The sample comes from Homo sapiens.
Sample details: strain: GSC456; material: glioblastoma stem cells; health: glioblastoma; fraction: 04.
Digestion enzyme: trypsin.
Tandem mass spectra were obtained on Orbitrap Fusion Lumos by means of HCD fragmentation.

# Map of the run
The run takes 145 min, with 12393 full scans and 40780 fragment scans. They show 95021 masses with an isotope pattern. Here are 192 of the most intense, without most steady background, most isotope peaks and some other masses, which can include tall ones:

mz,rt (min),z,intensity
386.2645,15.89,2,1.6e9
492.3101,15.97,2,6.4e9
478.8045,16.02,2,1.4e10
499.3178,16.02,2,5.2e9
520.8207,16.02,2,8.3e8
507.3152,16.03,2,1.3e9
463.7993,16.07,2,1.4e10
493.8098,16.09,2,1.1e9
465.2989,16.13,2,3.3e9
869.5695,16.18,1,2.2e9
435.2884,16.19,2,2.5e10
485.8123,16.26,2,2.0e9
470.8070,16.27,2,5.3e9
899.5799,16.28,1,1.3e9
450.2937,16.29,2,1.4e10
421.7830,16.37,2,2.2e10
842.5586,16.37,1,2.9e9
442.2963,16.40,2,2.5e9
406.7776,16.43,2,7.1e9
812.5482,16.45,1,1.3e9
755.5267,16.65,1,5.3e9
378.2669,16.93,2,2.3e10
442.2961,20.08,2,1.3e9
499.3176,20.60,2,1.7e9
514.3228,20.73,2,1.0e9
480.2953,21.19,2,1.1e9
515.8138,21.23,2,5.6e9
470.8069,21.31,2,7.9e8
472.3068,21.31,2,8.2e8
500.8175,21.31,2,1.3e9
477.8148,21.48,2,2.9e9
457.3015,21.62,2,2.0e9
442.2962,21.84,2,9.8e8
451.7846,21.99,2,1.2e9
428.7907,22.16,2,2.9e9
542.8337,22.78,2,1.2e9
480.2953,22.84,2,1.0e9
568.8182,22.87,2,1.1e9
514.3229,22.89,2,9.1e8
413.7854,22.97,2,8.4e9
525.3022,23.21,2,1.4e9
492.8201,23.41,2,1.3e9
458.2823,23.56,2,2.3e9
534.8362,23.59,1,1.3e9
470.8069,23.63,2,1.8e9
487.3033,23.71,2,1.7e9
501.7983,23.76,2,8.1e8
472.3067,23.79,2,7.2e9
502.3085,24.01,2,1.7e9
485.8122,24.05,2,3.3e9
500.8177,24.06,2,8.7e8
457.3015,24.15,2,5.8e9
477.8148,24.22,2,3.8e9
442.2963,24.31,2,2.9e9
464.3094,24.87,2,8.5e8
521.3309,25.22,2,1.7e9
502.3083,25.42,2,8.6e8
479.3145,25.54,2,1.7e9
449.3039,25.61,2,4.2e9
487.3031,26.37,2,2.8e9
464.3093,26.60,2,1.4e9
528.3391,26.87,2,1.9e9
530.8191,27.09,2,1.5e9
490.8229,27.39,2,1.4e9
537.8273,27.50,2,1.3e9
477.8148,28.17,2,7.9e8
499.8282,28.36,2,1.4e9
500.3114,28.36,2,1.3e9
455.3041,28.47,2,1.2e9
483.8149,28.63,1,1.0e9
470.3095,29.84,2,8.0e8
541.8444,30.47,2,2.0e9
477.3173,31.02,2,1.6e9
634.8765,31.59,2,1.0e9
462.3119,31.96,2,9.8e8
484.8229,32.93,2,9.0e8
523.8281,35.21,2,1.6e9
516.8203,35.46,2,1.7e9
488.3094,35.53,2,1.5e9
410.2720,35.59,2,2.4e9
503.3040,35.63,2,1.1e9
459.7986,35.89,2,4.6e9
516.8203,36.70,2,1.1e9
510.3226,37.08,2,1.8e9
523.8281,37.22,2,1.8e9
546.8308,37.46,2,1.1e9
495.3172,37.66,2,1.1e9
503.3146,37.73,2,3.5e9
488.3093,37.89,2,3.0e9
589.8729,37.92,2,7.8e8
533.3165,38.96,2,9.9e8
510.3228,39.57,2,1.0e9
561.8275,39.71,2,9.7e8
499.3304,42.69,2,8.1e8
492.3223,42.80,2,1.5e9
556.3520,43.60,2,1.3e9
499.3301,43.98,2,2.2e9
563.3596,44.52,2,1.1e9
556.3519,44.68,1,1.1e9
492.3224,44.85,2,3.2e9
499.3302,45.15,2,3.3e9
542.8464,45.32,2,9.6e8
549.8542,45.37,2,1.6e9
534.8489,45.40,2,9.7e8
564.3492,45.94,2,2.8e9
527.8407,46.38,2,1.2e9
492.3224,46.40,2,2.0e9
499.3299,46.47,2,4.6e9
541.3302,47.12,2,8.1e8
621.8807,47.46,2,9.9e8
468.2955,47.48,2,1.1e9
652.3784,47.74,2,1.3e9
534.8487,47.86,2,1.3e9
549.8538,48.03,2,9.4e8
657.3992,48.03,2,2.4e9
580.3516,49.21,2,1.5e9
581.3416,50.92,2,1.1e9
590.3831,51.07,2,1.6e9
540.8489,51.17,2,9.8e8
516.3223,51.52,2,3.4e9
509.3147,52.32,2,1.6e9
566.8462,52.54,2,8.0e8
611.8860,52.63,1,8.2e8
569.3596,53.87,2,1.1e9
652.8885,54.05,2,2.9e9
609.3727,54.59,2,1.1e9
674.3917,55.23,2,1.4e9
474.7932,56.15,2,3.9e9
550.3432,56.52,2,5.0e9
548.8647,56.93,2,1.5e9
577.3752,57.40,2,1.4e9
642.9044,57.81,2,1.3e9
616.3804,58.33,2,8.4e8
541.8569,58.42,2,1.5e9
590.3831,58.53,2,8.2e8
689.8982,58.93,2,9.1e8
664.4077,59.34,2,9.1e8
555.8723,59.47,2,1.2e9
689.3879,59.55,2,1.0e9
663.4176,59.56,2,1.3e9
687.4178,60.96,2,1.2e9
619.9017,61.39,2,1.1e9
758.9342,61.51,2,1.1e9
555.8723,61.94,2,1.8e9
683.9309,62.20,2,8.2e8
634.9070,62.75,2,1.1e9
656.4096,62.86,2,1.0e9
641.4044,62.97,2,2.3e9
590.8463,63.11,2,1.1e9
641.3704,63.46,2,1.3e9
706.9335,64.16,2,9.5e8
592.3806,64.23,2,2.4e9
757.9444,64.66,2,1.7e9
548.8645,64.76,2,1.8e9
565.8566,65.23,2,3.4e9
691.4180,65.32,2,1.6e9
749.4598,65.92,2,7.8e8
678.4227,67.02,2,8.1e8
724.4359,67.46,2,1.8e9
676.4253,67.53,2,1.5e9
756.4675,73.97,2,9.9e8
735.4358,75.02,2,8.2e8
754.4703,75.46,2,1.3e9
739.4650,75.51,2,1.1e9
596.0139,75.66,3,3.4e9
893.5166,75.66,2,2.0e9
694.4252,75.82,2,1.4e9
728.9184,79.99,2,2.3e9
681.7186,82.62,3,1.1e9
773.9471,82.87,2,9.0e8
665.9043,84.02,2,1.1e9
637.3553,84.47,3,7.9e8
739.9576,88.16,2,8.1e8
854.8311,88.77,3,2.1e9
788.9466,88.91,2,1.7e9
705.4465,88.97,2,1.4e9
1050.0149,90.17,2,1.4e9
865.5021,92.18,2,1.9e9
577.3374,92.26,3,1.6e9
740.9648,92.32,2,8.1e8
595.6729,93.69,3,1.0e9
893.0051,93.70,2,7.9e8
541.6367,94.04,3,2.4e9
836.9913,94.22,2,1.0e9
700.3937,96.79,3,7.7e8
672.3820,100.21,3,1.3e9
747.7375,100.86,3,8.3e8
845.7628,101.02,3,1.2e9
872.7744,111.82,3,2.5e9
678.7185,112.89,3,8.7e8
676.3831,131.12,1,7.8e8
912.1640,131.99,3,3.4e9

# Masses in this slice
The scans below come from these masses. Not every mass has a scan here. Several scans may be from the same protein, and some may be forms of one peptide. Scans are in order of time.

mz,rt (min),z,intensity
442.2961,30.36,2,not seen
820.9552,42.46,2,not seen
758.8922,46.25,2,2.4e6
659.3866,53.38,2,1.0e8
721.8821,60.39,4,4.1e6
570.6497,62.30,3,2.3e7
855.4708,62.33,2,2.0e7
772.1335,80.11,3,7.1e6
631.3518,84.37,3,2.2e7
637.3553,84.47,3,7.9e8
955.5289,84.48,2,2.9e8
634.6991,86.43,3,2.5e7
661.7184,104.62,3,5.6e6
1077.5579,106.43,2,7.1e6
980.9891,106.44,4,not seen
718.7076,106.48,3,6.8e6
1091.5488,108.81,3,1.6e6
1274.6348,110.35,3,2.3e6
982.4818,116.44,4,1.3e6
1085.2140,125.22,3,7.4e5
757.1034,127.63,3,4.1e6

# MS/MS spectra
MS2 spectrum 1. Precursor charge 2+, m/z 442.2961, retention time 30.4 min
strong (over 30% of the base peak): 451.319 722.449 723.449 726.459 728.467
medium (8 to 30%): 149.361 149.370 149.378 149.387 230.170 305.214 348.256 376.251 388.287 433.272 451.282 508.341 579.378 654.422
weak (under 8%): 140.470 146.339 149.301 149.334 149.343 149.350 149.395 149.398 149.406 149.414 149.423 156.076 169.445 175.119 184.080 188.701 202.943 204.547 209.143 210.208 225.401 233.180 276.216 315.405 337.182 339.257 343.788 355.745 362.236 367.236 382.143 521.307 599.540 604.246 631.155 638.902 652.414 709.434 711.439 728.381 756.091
Top hit: unassigned

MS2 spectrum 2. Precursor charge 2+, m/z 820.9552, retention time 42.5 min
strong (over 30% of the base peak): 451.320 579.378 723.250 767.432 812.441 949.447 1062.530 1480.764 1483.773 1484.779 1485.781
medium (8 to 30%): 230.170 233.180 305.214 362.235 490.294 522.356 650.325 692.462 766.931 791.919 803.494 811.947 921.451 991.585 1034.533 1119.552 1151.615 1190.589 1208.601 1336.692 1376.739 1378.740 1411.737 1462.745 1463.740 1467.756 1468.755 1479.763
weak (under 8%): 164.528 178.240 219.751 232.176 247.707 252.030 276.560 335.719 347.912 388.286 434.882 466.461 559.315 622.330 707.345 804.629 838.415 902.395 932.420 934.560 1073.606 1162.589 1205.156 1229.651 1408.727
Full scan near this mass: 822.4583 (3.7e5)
Top hit: (+304.21)-GQC(+57.02)GNQIGAK(+304.21) (high)
Protein: Tubulin beta chain (TUBB, P07437) (or a close relative)
Peak identities: 579.378 is y3, 949.447 is b6, 451.320 is y1, 1062.530 is b7, 812.441 is p-NH3^2, 1119.552 is b8, 305.214 is cleaved tag, 692.462 is y4, 1190.589 is b9, 490.294 is b2, 803.494 is y5-NH3, 522.356 is y2, 811.947 is p-H2O^2, 991.585 is y7, 362.235 is b1, 1151.615 is y8, 1034.533 is a7, 650.325 is b3, 921.451 is a6, 932.420 is b6-NH3, 1162.589 is a9, 707.345 is b4, 934.560 is y6, 622.330 is a3

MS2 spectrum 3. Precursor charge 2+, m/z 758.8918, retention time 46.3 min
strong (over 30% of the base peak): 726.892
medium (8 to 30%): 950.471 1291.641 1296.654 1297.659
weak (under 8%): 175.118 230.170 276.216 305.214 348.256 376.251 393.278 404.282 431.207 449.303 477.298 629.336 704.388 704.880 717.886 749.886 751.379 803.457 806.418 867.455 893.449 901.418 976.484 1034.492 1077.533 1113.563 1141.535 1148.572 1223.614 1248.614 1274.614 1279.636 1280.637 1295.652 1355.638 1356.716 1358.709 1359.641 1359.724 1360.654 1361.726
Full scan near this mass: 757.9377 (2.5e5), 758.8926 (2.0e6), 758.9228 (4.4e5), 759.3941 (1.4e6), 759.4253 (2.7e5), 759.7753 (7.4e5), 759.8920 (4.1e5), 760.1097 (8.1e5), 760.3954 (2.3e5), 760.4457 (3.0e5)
Top hit: (+304.21)-ATM(+15.99)SGVTTC(+57.02)LR (fairly high)
Protein: Tubulin beta chain (TUBB, P07437) (or a close relative)
Peak identities: 726.892 is p-CH4SO^2, 1077.533 is y10-CH4SO, 376.251 is b1, 175.118 is y1, 893.449 is y8, 976.484 is y9-CH4SO, 305.214 is cleaved tag, 806.418 is y7, 803.457 is b6-CH4SO, 348.256 is a1, 1141.535 is y10, 477.298 is b2, 449.303 is a2, 431.207 is y3-NH3, 867.455 is b6, 749.886 is p-H2O^2, 704.388 is b5-CH4SO

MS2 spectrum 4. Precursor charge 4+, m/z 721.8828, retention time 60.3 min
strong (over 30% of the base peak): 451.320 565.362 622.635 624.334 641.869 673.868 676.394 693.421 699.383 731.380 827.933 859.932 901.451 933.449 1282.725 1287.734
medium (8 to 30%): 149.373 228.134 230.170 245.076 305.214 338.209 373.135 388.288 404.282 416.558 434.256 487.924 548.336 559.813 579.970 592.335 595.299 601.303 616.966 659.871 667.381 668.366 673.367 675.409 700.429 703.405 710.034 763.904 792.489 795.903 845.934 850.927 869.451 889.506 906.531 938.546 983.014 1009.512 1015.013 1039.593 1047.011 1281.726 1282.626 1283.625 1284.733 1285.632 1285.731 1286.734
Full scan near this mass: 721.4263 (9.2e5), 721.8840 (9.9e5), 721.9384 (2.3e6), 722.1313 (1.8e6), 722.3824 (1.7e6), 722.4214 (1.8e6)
Top hit: (+304.21)-M(+31.99)SMK(+304.21)EVDEQM(+15.99)LNVQNK(+304.21) (medium) / (+304.21)-MSM(+31.99)K(+304.21)EVDEQM(+15.99)LNVQNK(+304.21) (very low)
Positional isomers that this scan does not fully resolve.
Protein: Tubulin beta chain (TUBB, P07437) (or a close relative)
Peak identities (best match): 565.362 is y2, 673.868 is b6^2, 859.932 is b9^2, 693.421 is y3, 451.320 is y1, 624.334 is b5^2, 731.380 is b7^2, 676.394 is y3-NH3, 933.449 is b10^2, 792.489 is y4, 305.214 is cleaved tag, 795.903 is b8^2, 559.813 is b4^2, 906.531 is y5, 228.134 is internal LN, 1047.011 is b12^2, 850.927 is b9-H2O^2, 675.409 is y3-H2O, 548.336 is y2-NH3, 889.506 is y5-NH3, 373.135 is internal DEQ, 245.076 is internal DE

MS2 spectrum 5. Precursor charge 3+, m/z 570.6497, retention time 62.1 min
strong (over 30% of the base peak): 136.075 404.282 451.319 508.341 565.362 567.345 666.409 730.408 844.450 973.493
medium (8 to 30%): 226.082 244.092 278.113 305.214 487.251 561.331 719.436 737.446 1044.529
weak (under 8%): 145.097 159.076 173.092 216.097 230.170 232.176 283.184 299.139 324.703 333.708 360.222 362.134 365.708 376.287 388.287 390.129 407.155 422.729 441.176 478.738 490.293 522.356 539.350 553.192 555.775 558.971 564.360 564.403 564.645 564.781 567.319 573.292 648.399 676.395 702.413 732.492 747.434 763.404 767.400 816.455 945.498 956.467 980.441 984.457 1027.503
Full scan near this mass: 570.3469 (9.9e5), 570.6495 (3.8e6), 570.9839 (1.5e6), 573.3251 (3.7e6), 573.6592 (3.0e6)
Top hit: (+304.21)-VYYNEATGGK(+304.21) (high)
Protein: Tubulin beta chain (TUBB, P07437) (or a close relative)
Peak identities: 565.362 is y3, 567.345 is b2, 730.408 is b3, 844.450 is b4, 666.409 is y4, 508.341 is y2, 404.282 is b1, 136.075 is immonium Y, 451.319 is y1, 973.493 is b5, 244.092 is internal NE, 278.113 is internal YN, 737.446 is y5, 226.082 is internal NE-H2O, 719.436 is y5-H2O, 305.214 is cleaved tag, 1044.529 is b6, 702.413 is a3, 376.287 is a1, 564.645 is p-H2O^3, 360.222 is y5-H2O^2, 945.498 is a5, 173.092 is internal AT, 539.350 is a2, 441.176 is internal YYN, 159.076 is internal TG, 333.708 is y4^2, 816.455 is a4, 956.467 is b5-NH3, 216.097 is internal TGG, 407.155 is internal YNE, 324.703 is y4-H2O^2, 648.399 is y4-H2O, 283.184 is y3^2, 145.097 is internal AT-CO, 1027.503 is b6-NH3

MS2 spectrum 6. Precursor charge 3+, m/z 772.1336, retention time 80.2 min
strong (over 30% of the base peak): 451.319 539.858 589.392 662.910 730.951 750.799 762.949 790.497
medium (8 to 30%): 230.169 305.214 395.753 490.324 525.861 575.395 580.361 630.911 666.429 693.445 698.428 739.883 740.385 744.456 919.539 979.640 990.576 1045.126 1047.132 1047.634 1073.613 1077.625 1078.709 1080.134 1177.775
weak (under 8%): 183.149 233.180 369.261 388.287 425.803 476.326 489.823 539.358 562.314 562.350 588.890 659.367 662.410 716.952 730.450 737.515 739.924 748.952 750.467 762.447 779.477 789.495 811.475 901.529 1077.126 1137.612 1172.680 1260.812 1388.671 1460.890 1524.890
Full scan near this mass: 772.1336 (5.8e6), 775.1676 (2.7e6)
Top hit: (+304.21)-K(+304.21)IEVVM(+15.99)AEPLEK(+304.21) (high)
Protein: Protein furry homolog-like (FRYL, O94915)
Peak identities: 790.497 is y4, 762.949 is b8^2, 589.392 is b5^2, 451.319 is y1, 750.799 is p-CH4SO^3, 662.910 is b6^2, 539.858 is b4^2, 580.361 is y2, 490.324 is b3^2, 698.428 is b7^2, 990.576 is y6, 919.539 is y5, 693.445 is y3, 1073.613 is y7-CH4SO, 1177.775 is b5, 395.753 is y4^2, 305.214 is cleaved tag, 979.640 is b3, 1078.709 is b4, 1460.890 is b8-CH4SO, 1524.890 is b8, 901.529 is y5-H2O, 737.515 is b1, 369.261 is b1^2, 659.367 is y9-H2O^2, 1172.680 is y8-CH4SO, 1137.612 is y7, 562.350 is y2-H2O, 811.475 is b9^2, 425.803 is b2^2, 1260.812 is b6-CH4SO

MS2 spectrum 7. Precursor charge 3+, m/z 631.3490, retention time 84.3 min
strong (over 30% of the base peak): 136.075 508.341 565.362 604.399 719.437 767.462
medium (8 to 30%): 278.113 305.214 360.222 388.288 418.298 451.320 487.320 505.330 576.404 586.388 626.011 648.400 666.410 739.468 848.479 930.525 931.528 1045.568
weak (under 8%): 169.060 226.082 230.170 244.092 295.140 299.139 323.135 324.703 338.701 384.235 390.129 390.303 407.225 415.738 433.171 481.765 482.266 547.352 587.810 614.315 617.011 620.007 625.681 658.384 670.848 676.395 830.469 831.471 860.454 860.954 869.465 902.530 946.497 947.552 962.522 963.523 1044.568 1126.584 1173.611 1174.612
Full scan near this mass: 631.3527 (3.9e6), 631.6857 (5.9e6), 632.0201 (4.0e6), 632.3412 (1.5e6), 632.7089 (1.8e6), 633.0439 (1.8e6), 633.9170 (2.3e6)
Against scan 5, this peptide measures about 182.10 Da heavier. The peaks in common include scan 5's y1, y2 and y3.
Top hit: (+304.21)-ISVYYNEAT(-18.01)GGK(+304.21) (medium)
Protein: Tubulin beta chain (TUBB, P07437), if the peptide is right
Peak identities: 136.075 is immonium Y, 767.462 is b4, 604.399 is b3, 508.341 is y2, 565.362 is y3, 719.437 is y5, 505.330 is b2, 931.528 is b5 iso1, 418.298 is b1, 930.525 is b5, 451.320 is y1, 586.388 is b3-H2O, 360.222 is y5^2, 305.214 is cleaved tag, 576.404 is a3, 848.479 is y6, 739.468 is a4, 648.400 is y4, 278.113 is internal YN, 487.320 is b2-H2O, 963.523 is y7 iso1, 1044.568 is b6, 962.522 is y7, 547.352 is y3-H2O, 390.303 is a1, 244.092 is internal NE, 831.471 is y6-H2O iso1, 830.469 is y6-H2O, 902.530 is a5, 226.082 is internal NE-H2O, 415.738 is y6-H2O^2, 625.681 is p-NH3^3, 1173.611 is b7, 324.703 is y4^2, 482.266 is y7^2 iso1, 481.765 is y7^2

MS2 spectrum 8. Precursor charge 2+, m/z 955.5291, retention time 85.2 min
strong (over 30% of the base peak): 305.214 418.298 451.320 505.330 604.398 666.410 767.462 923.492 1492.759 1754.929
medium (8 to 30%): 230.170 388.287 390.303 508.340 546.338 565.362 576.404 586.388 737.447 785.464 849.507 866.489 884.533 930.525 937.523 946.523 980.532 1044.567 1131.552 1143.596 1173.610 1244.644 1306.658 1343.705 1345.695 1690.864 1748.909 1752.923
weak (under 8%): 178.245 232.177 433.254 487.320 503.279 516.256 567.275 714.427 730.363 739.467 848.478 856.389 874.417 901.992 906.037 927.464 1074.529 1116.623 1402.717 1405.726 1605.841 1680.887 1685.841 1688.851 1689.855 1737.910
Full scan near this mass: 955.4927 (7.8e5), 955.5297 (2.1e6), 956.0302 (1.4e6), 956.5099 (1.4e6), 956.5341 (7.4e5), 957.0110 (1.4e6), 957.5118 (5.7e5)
Relative to scan 5, this peptide measures about 200.12 Da heavier. The peaks in common include that scan's y1, y2, y3, y4 and y5. Shifted by that mass: that scan's b1 to 604.398 (b3 here), b2 to 767.462 (b4 here), b3 to 930.525 (b5 here), b4 to 1044.567 (b6 here), b5 to 1173.610 (b7 here).
Top hit: (+304.21)-ISVYYNEATGGK(+304.21) (high)
Protein: Tubulin beta chain (TUBB, P07437)
Peak identities: 418.298 is b1, 604.398 is b3, 1492.759 is y11, 767.462 is b4, 305.214 is cleaved tag, 505.330 is b2, 666.410 is y4, 451.320 is y1, 980.532 is y7, 737.447 is y5, 1306.658 is y9, 1143.596 is y8, 565.362 is y3, 1173.610 is b7, 1244.644 is b8, 390.303 is a1, 508.340 is y2, 930.525 is b5, 576.404 is a3, 866.489 is y6, 1044.567 is b6, 946.523 is p-H2O^2, 586.388 is b3-H2O, 1345.695 is b9, 739.467 is a4, 1405.726 is y10, 1402.717 is b10, 487.320 is b2-H2O, 848.478 is y6-H2O

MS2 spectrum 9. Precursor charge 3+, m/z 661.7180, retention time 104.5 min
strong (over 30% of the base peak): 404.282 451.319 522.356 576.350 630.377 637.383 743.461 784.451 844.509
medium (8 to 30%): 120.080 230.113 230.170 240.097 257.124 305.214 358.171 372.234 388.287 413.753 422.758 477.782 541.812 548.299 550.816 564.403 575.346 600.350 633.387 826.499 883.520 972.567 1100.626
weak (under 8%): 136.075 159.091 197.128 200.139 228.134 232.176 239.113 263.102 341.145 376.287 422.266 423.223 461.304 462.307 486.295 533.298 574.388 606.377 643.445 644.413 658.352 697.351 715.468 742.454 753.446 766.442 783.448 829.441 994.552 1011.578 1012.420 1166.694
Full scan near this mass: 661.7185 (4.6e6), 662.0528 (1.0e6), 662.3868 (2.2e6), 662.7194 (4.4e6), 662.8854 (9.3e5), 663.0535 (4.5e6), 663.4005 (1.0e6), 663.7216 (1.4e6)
Top hit: (+304.21)-VPELTQQVFDAK(+304.21) (high)
Protein: Tubulin beta chain (TUBB, P07437)
Peak identities: 451.319 is y1, 784.451 is y4, 404.282 is b1, 743.461 is b4, 630.377 is b3, 522.356 is y2, 637.383 is y3, 844.509 is b5, 883.520 is y5, 972.567 is b6, 230.113 is internal TQ, 305.214 is cleaved tag, 257.124 is internal QQ, 120.080 is immonium F, 826.499 is b5-H2O, 358.171 is internal TQQ, 1100.626 is b7, 376.287 is a1, 766.442 is y4-H2O, 1011.578 is y6, 994.552 is y6-NH3, 200.139 is internal QV-CO, 697.351 is internal PELTQQ, 715.468 is a4, 263.102 is internal FD, 228.134 is internal QV

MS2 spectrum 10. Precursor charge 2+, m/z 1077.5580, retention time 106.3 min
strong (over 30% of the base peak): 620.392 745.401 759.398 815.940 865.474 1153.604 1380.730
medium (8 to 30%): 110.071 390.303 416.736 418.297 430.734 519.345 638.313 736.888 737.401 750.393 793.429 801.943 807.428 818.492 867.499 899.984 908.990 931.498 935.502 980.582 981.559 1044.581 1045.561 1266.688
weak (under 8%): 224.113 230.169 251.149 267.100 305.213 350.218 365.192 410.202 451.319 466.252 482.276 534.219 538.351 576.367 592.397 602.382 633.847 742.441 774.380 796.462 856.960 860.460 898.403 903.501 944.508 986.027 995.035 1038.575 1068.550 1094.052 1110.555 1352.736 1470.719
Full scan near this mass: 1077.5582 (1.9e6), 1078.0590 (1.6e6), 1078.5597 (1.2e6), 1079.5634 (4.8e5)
Top hit: (+304.21)-LTTPTYGDLNHLVSATM(+15.99) (high)
Protein: Tubulin beta chain (TUBB, P07437) (or a close relative)
Peak identities: 759.398 is b11^2, 1380.730 is b10, 815.940 is b12^2, 865.474 is b13^2, 620.392 is b3, 1153.604 is b8, 110.071 is immonium H, 418.297 is b1, 1266.688 is b9, 899.984 is b14-H2O^2, 1045.561 is p-CH4SO^2, 818.492 is b5, 519.345 is b2, 750.393 is b11-H2O^2, 935.502 is b15-H2O^2, 981.559 is b6, 908.990 is b14^2, 390.303 is a1, 807.428 is b12-NH3^2, 602.382 is b3-H2O, 305.213 is cleaved tag, 534.219 is internal PTYGD, 365.192 is internal LNH, 251.149 is internal HL, 986.027 is b16-H2O^2, 1352.736 is a10, 1038.575 is b7, 856.960 is b13-NH3^2, 944.508 is b15^2, 774.380 is y7, 1470.719 is y14-CH4SO, 267.100 is y2, 350.218 is internal HLV, 1068.550 is p-H2O^2, 592.397 is a3, 995.035 is b16^2

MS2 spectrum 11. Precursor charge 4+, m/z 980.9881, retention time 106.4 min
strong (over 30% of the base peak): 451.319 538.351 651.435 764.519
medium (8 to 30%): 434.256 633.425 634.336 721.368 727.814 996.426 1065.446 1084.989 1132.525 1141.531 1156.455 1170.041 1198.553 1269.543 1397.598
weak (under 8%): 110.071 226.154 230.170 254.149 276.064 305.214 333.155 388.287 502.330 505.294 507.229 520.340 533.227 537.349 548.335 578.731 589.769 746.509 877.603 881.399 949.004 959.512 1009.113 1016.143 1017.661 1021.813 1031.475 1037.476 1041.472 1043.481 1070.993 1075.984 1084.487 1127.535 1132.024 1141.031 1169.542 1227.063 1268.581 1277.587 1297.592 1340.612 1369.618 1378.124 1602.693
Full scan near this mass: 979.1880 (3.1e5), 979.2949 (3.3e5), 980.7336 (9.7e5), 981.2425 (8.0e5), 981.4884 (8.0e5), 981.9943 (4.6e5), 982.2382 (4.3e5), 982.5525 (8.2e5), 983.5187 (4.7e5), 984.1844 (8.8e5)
Top hit: (+304.21)-EAESC(+57.02)DC(+57.02)LQGFQ(+0.98)LTHSLGGGTGSGMGTLLISK(+304.21) (low) / (+304.21)-EAESC(+57.02)DC(+57.02)LQGFQ(+0.98)LTHSLGGGTGSGMGTLLLSK(+304.21) (very low)
These differ only by I and L, which have the same mass.
Protein: Tubulin beta chain (TUBB, P07437) (or a close relative), if the peptide is right
Peak identities (best match): 538.351 is y2, 651.435 is y3, 764.519 is y4, 451.319 is y1, 634.336 is b3, 996.426 is b6, 1156.455 is b7, 721.368 is b4, 1269.543 is b8, 434.256 is b1, 1141.531 is b17^2, 1084.989 is b16^2, 1170.041 is b18^2, 1132.525 is b17-H2O^2, 633.425 is y3-H2O, 1397.598 is b9, 1198.553 is b19^2, 305.214 is cleaved tag, 746.509 is y4-H2O, 881.399 is b5, 1041.472 is b15^2, 505.294 is b2, 877.603 is y5, 1017.661 is y7-H2O, 1227.063 is b20^2, 1075.984 is b16-H2O^2, 1277.587 is b21^2, 520.340 is y2-H2O, 1378.124 is b24^2, 276.064 is internal C(+57.02)D, 333.155 is internal QGF, 110.071 is immonium H, 1268.581 is b21-H2O^2

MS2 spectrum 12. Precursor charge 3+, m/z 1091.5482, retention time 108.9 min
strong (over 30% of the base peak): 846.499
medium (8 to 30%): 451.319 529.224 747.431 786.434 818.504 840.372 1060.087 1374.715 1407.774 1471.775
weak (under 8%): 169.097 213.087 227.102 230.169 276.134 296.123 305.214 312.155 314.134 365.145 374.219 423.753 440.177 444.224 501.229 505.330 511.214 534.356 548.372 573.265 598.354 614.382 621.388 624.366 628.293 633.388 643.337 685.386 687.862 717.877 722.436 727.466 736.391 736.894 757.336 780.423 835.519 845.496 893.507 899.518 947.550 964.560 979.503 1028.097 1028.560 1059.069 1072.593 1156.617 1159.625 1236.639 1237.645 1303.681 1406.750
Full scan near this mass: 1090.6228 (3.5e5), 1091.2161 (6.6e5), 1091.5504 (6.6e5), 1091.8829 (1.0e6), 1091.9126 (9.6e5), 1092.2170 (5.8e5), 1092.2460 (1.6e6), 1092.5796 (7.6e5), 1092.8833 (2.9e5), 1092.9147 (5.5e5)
Top hit: (+304.21)-AM(+15.99)SAVLC(+57.02)C(+57.02)GPVADNVGLSSDGYLYK(+304.21) selected as M+1 (fairly high)
Protein: Protein furry homolog-like (FRYL, O94915)
Peak identities: 451.319 is y1, 614.382 is y2, 780.423 is b5, 893.507 is b6, 727.466 is y3, 305.214 is cleaved tag, 1406.750 is y10, 1237.645 is y8 iso1, 1236.639 is y8, 947.550 is y5

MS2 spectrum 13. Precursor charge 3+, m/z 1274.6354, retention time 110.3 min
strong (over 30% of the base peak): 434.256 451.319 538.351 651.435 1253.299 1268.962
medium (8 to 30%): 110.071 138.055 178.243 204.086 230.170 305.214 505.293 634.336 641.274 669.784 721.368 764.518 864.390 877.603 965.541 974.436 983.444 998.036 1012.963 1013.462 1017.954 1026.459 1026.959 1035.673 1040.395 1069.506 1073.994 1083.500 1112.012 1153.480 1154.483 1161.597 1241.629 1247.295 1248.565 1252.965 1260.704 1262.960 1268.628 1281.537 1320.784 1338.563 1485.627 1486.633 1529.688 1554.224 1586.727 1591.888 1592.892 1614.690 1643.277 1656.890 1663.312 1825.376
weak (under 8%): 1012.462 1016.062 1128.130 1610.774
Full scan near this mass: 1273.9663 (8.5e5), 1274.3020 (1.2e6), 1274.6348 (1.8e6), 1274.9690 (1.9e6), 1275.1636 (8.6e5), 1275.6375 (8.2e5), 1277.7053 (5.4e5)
Top hit: (+304.21)-EAESCDCLQGFQLTHSLGGGTGSGM(+15.99)GTLLISK(+304.21) (low) / (+304.21)-EAESCDCLQGFQLTHSLGGGTGSGM(+15.99)GTLLLSK(+304.21) (very low)
These differ only by I and L, which have the same mass.
Protein: Tubulin beta chain (TUBB, P07437) (or a close relative)
Peak identities (best match): 538.351 is y2, 1253.299 is p-CH4SO^3, 451.319 is y1, 651.435 is y3, 1268.962 is p-NH3^3, 434.256 is b1, 764.518 is y4, 634.336 is b3, 1035.673 is y7, 877.603 is y5, 505.293 is b2, 110.071 is immonium H, 721.368 is b4, 305.214 is cleaved tag, 1268.628 is p-H2O^3, 1248.565 is b22^2, 1592.892 is y15-CH4SO iso1, 1529.688 is b28^2, 1591.888 is y15-CH4SO

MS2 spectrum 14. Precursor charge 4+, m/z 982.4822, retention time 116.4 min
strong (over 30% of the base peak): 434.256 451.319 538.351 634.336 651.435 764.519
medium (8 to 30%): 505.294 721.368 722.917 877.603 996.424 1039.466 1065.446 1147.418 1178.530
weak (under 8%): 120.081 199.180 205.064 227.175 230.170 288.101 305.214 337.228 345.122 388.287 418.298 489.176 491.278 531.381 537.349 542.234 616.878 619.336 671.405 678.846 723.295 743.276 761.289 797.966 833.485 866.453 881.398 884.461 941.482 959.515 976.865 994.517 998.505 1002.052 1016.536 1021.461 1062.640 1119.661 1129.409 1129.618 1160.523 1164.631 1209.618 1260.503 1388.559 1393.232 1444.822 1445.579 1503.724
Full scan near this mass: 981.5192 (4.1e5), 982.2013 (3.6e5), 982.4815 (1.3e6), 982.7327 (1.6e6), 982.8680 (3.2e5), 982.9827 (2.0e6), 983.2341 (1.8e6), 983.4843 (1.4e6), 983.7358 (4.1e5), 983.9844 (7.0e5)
Top hit: (+304.21)-EAESC(+57.02)DC(+47.98)LQGFQLTHSLGGGTGSGM(+15.99)GTLLISK(+304.21) (very low) / (+304.21)-EAESC(+57.02)DC(+47.98)LQGFQLTHSLGGGTGSGM(+15.99)GTLLLSK(+304.21) (very low)
These differ only by I and L, which have the same mass.
Protein: Tubulin beta chain (TUBB, P07437) (or a close relative), if the peptide is right
Peak identities (best match): 538.351 is y2, 651.435 is y3, 451.319 is y1, 634.336 is b3, 764.519 is y4, 434.256 is b1, 996.424 is b6, 505.294 is b2, 721.368 is b4, 877.603 is y5, 1147.418 is b7, 881.398 is b5, 1260.503 is b8, 305.214 is cleaved tag, 1388.559 is b9, 199.180 is internal LL-CO, 205.064 is internal GM(+15.99), 1445.579 is b10, 227.175 is internal LL, 120.081 is immonium F, 1129.409 is b7-H2O

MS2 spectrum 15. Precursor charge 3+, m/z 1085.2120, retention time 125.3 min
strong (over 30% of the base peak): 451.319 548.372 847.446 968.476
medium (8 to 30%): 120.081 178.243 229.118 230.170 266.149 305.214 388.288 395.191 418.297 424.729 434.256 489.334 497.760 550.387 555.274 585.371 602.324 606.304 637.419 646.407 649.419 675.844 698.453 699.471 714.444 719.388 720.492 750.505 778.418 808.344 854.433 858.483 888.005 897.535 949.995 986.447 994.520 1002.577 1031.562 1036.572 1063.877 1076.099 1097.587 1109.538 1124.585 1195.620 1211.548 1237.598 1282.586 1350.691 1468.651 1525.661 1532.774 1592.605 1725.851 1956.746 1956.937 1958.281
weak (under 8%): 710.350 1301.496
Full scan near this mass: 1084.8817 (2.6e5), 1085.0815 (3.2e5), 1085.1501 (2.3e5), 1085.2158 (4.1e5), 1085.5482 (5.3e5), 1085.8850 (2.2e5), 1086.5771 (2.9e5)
Top hit: (+304.21)-GEDLQFDQLISSM(+15.99)SSVAEHC(+57.02)LPSLLR selected as M+1 (fairly high)
Protein: Protein furry homolog-like (FRYL, O94915)
Peak identities: 847.446 is b5, 585.371 is y5, 1195.620 is y10, 719.388 is b4, 606.304 is b3, 1109.538 is b7, 1237.598 is b8, 305.214 is cleaved tag, 1350.691 is b9, 1124.585 is y9, 120.081 is immonium F, 1532.774 is b11-H2O, 1725.851 is y16-CH4SO, 698.453 is y6, 858.483 is y7, 994.520 is b6

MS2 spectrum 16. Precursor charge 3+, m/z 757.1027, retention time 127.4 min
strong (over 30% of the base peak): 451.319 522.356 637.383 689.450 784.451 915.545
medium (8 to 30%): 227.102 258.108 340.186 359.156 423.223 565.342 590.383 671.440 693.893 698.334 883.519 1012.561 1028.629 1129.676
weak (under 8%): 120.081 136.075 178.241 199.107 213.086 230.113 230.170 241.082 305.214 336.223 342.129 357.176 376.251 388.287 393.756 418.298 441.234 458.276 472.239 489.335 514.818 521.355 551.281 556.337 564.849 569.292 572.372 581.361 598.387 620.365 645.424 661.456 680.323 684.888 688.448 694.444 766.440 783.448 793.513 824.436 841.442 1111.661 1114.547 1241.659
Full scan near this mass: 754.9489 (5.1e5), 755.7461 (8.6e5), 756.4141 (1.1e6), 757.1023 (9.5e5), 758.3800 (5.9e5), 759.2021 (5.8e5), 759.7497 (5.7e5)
Against scan 9, this peptide measures about 286.15 Da heavier. The peaks in common include scan 9's y1, y2, y3, y4 and y5.
Top hit: (+304.21)-ALTVPELTQQ(+0.98)VFDAK(+304.21) (fairly high)
Protein: Tubulin beta chain (TUBB, P07437)
Peak identities: 689.450 is b4, 784.451 is y4, 522.356 is y2, 451.319 is y1, 637.383 is y3, 915.545 is b6, 590.383 is b3, 883.519 is y5, 227.102 is internal PE, 671.440 is b4-H2O, 1028.629 is b7, 340.186 is internal PEL, 1129.676 is b8, 698.334 is internal PELTQQ(+0.98), 258.108 is internal QQ(+0.98), 1012.561 is y6, 359.156 is internal TQQ(+0.98), 230.113 is internal TQ, 120.081 is immonium F, 572.372 is b3-H2O, 376.251 is b1, 569.292 is internal PELTQ, 489.335 is b2, 661.456 is a4, 305.214 is cleaved tag, 441.234 is internal PELT, 357.176 is internal QQ(+0.98)V, 1111.661 is b8-H2O, 766.440 is y4-H2O, 199.107 is internal PE-CO, 472.239 is internal ELTQ, 1241.659 is y8

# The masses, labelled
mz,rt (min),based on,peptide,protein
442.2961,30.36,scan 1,unlabelled,-
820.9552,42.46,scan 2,(+304.21)-GQC(+57.02)GNQIGAK(+304.21),TUBB (or a close relative)
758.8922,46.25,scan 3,(+304.21)-ATM(+15.99)SGVTTC(+57.02)LR,TUBB (or a close relative)
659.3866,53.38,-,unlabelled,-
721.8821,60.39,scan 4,(+304.21)-M(+31.99)SMK(+304.21)EVDEQM(+15.99)LNVQNK(+304.21) (site uncertain),TUBB (or a close relative)
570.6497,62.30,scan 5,(+304.21)-VYYNEATGGK(+304.21),TUBB (or a close relative)
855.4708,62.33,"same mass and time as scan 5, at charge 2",(+304.21)-VYYNEATGGK(+304.21),TUBB (or a close relative)
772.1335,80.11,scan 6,(+304.21)-K(+304.21)IEVVM(+15.99)AEPLEK(+304.21),FRYL
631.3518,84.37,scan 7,(+304.21)-ISVYYNEAT(-18.01)GGK(+304.21) (uncertain),"TUBB, if the peptide is right"
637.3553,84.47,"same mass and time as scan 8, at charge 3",(+304.21)-ISVYYNEATGGK(+304.21),TUBB
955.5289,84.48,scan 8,(+304.21)-ISVYYNEATGGK(+304.21),TUBB
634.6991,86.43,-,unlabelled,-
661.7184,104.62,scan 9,(+304.21)-VPELTQQVFDAK(+304.21),TUBB
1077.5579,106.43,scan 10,(+304.21)-LTTPTYGDLNHLVSATM(+15.99),TUBB (or a close relative)
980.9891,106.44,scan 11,(+304.21)-EAESC(+57.02)DC(+57.02)LQGFQ(+0.98)LTHSLGGGTGSGMGTLLISK(+304.21) (uncertain),"TUBB (or a close relative), if the peptide is right"
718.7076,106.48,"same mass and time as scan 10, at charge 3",(+304.21)-LTTPTYGDLNHLVSATM(+15.99),TUBB (or a close relative)
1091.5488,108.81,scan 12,(+304.21)-AM(+15.99)SAVLC(+57.02)C(+57.02)GPVADNVGLSSDGYLYK(+304.21) selected as M+1,FRYL
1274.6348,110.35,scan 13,(+304.21)-EAESCDCLQGFQLTHSLGGGTGSGM(+15.99)GTLLISK(+304.21) (I or L uncertain),TUBB (or a close relative)
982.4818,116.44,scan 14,(+304.21)-EAESC(+57.02)DC(+47.98)LQGFQLTHSLGGGTGSGM(+15.99)GTLLISK(+304.21) (only a guess),"TUBB (or a close relative), if the peptide is right"
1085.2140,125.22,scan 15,(+304.21)-GEDLQFDQLISSM(+15.99)SSVAEHC(+57.02)LPSLLR selected as M+1,FRYL
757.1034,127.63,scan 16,(+304.21)-ALTVPELTQQ(+0.98)VFDAK(+304.21),TUBB

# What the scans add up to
- Scans 2, 3, 4, 5, 8, 9, 10, 13 and 16: 9 peptides of Tubulin beta chain (TUBB, P07437). These scans cover residues 10-19, 47-58, 123-154, 217-241, 283-297 and 321-336 of its 444 residues. 6 of the peptides could also come from a close relative. Scans 7, 11 and 14 may belong here too.
- Scans 6, 12 and 15: 3 peptides of Protein furry homolog-like (FRYL, O94915). These scans cover residues 31-42, 51-76 and 1111-1135 of its 3013 residues.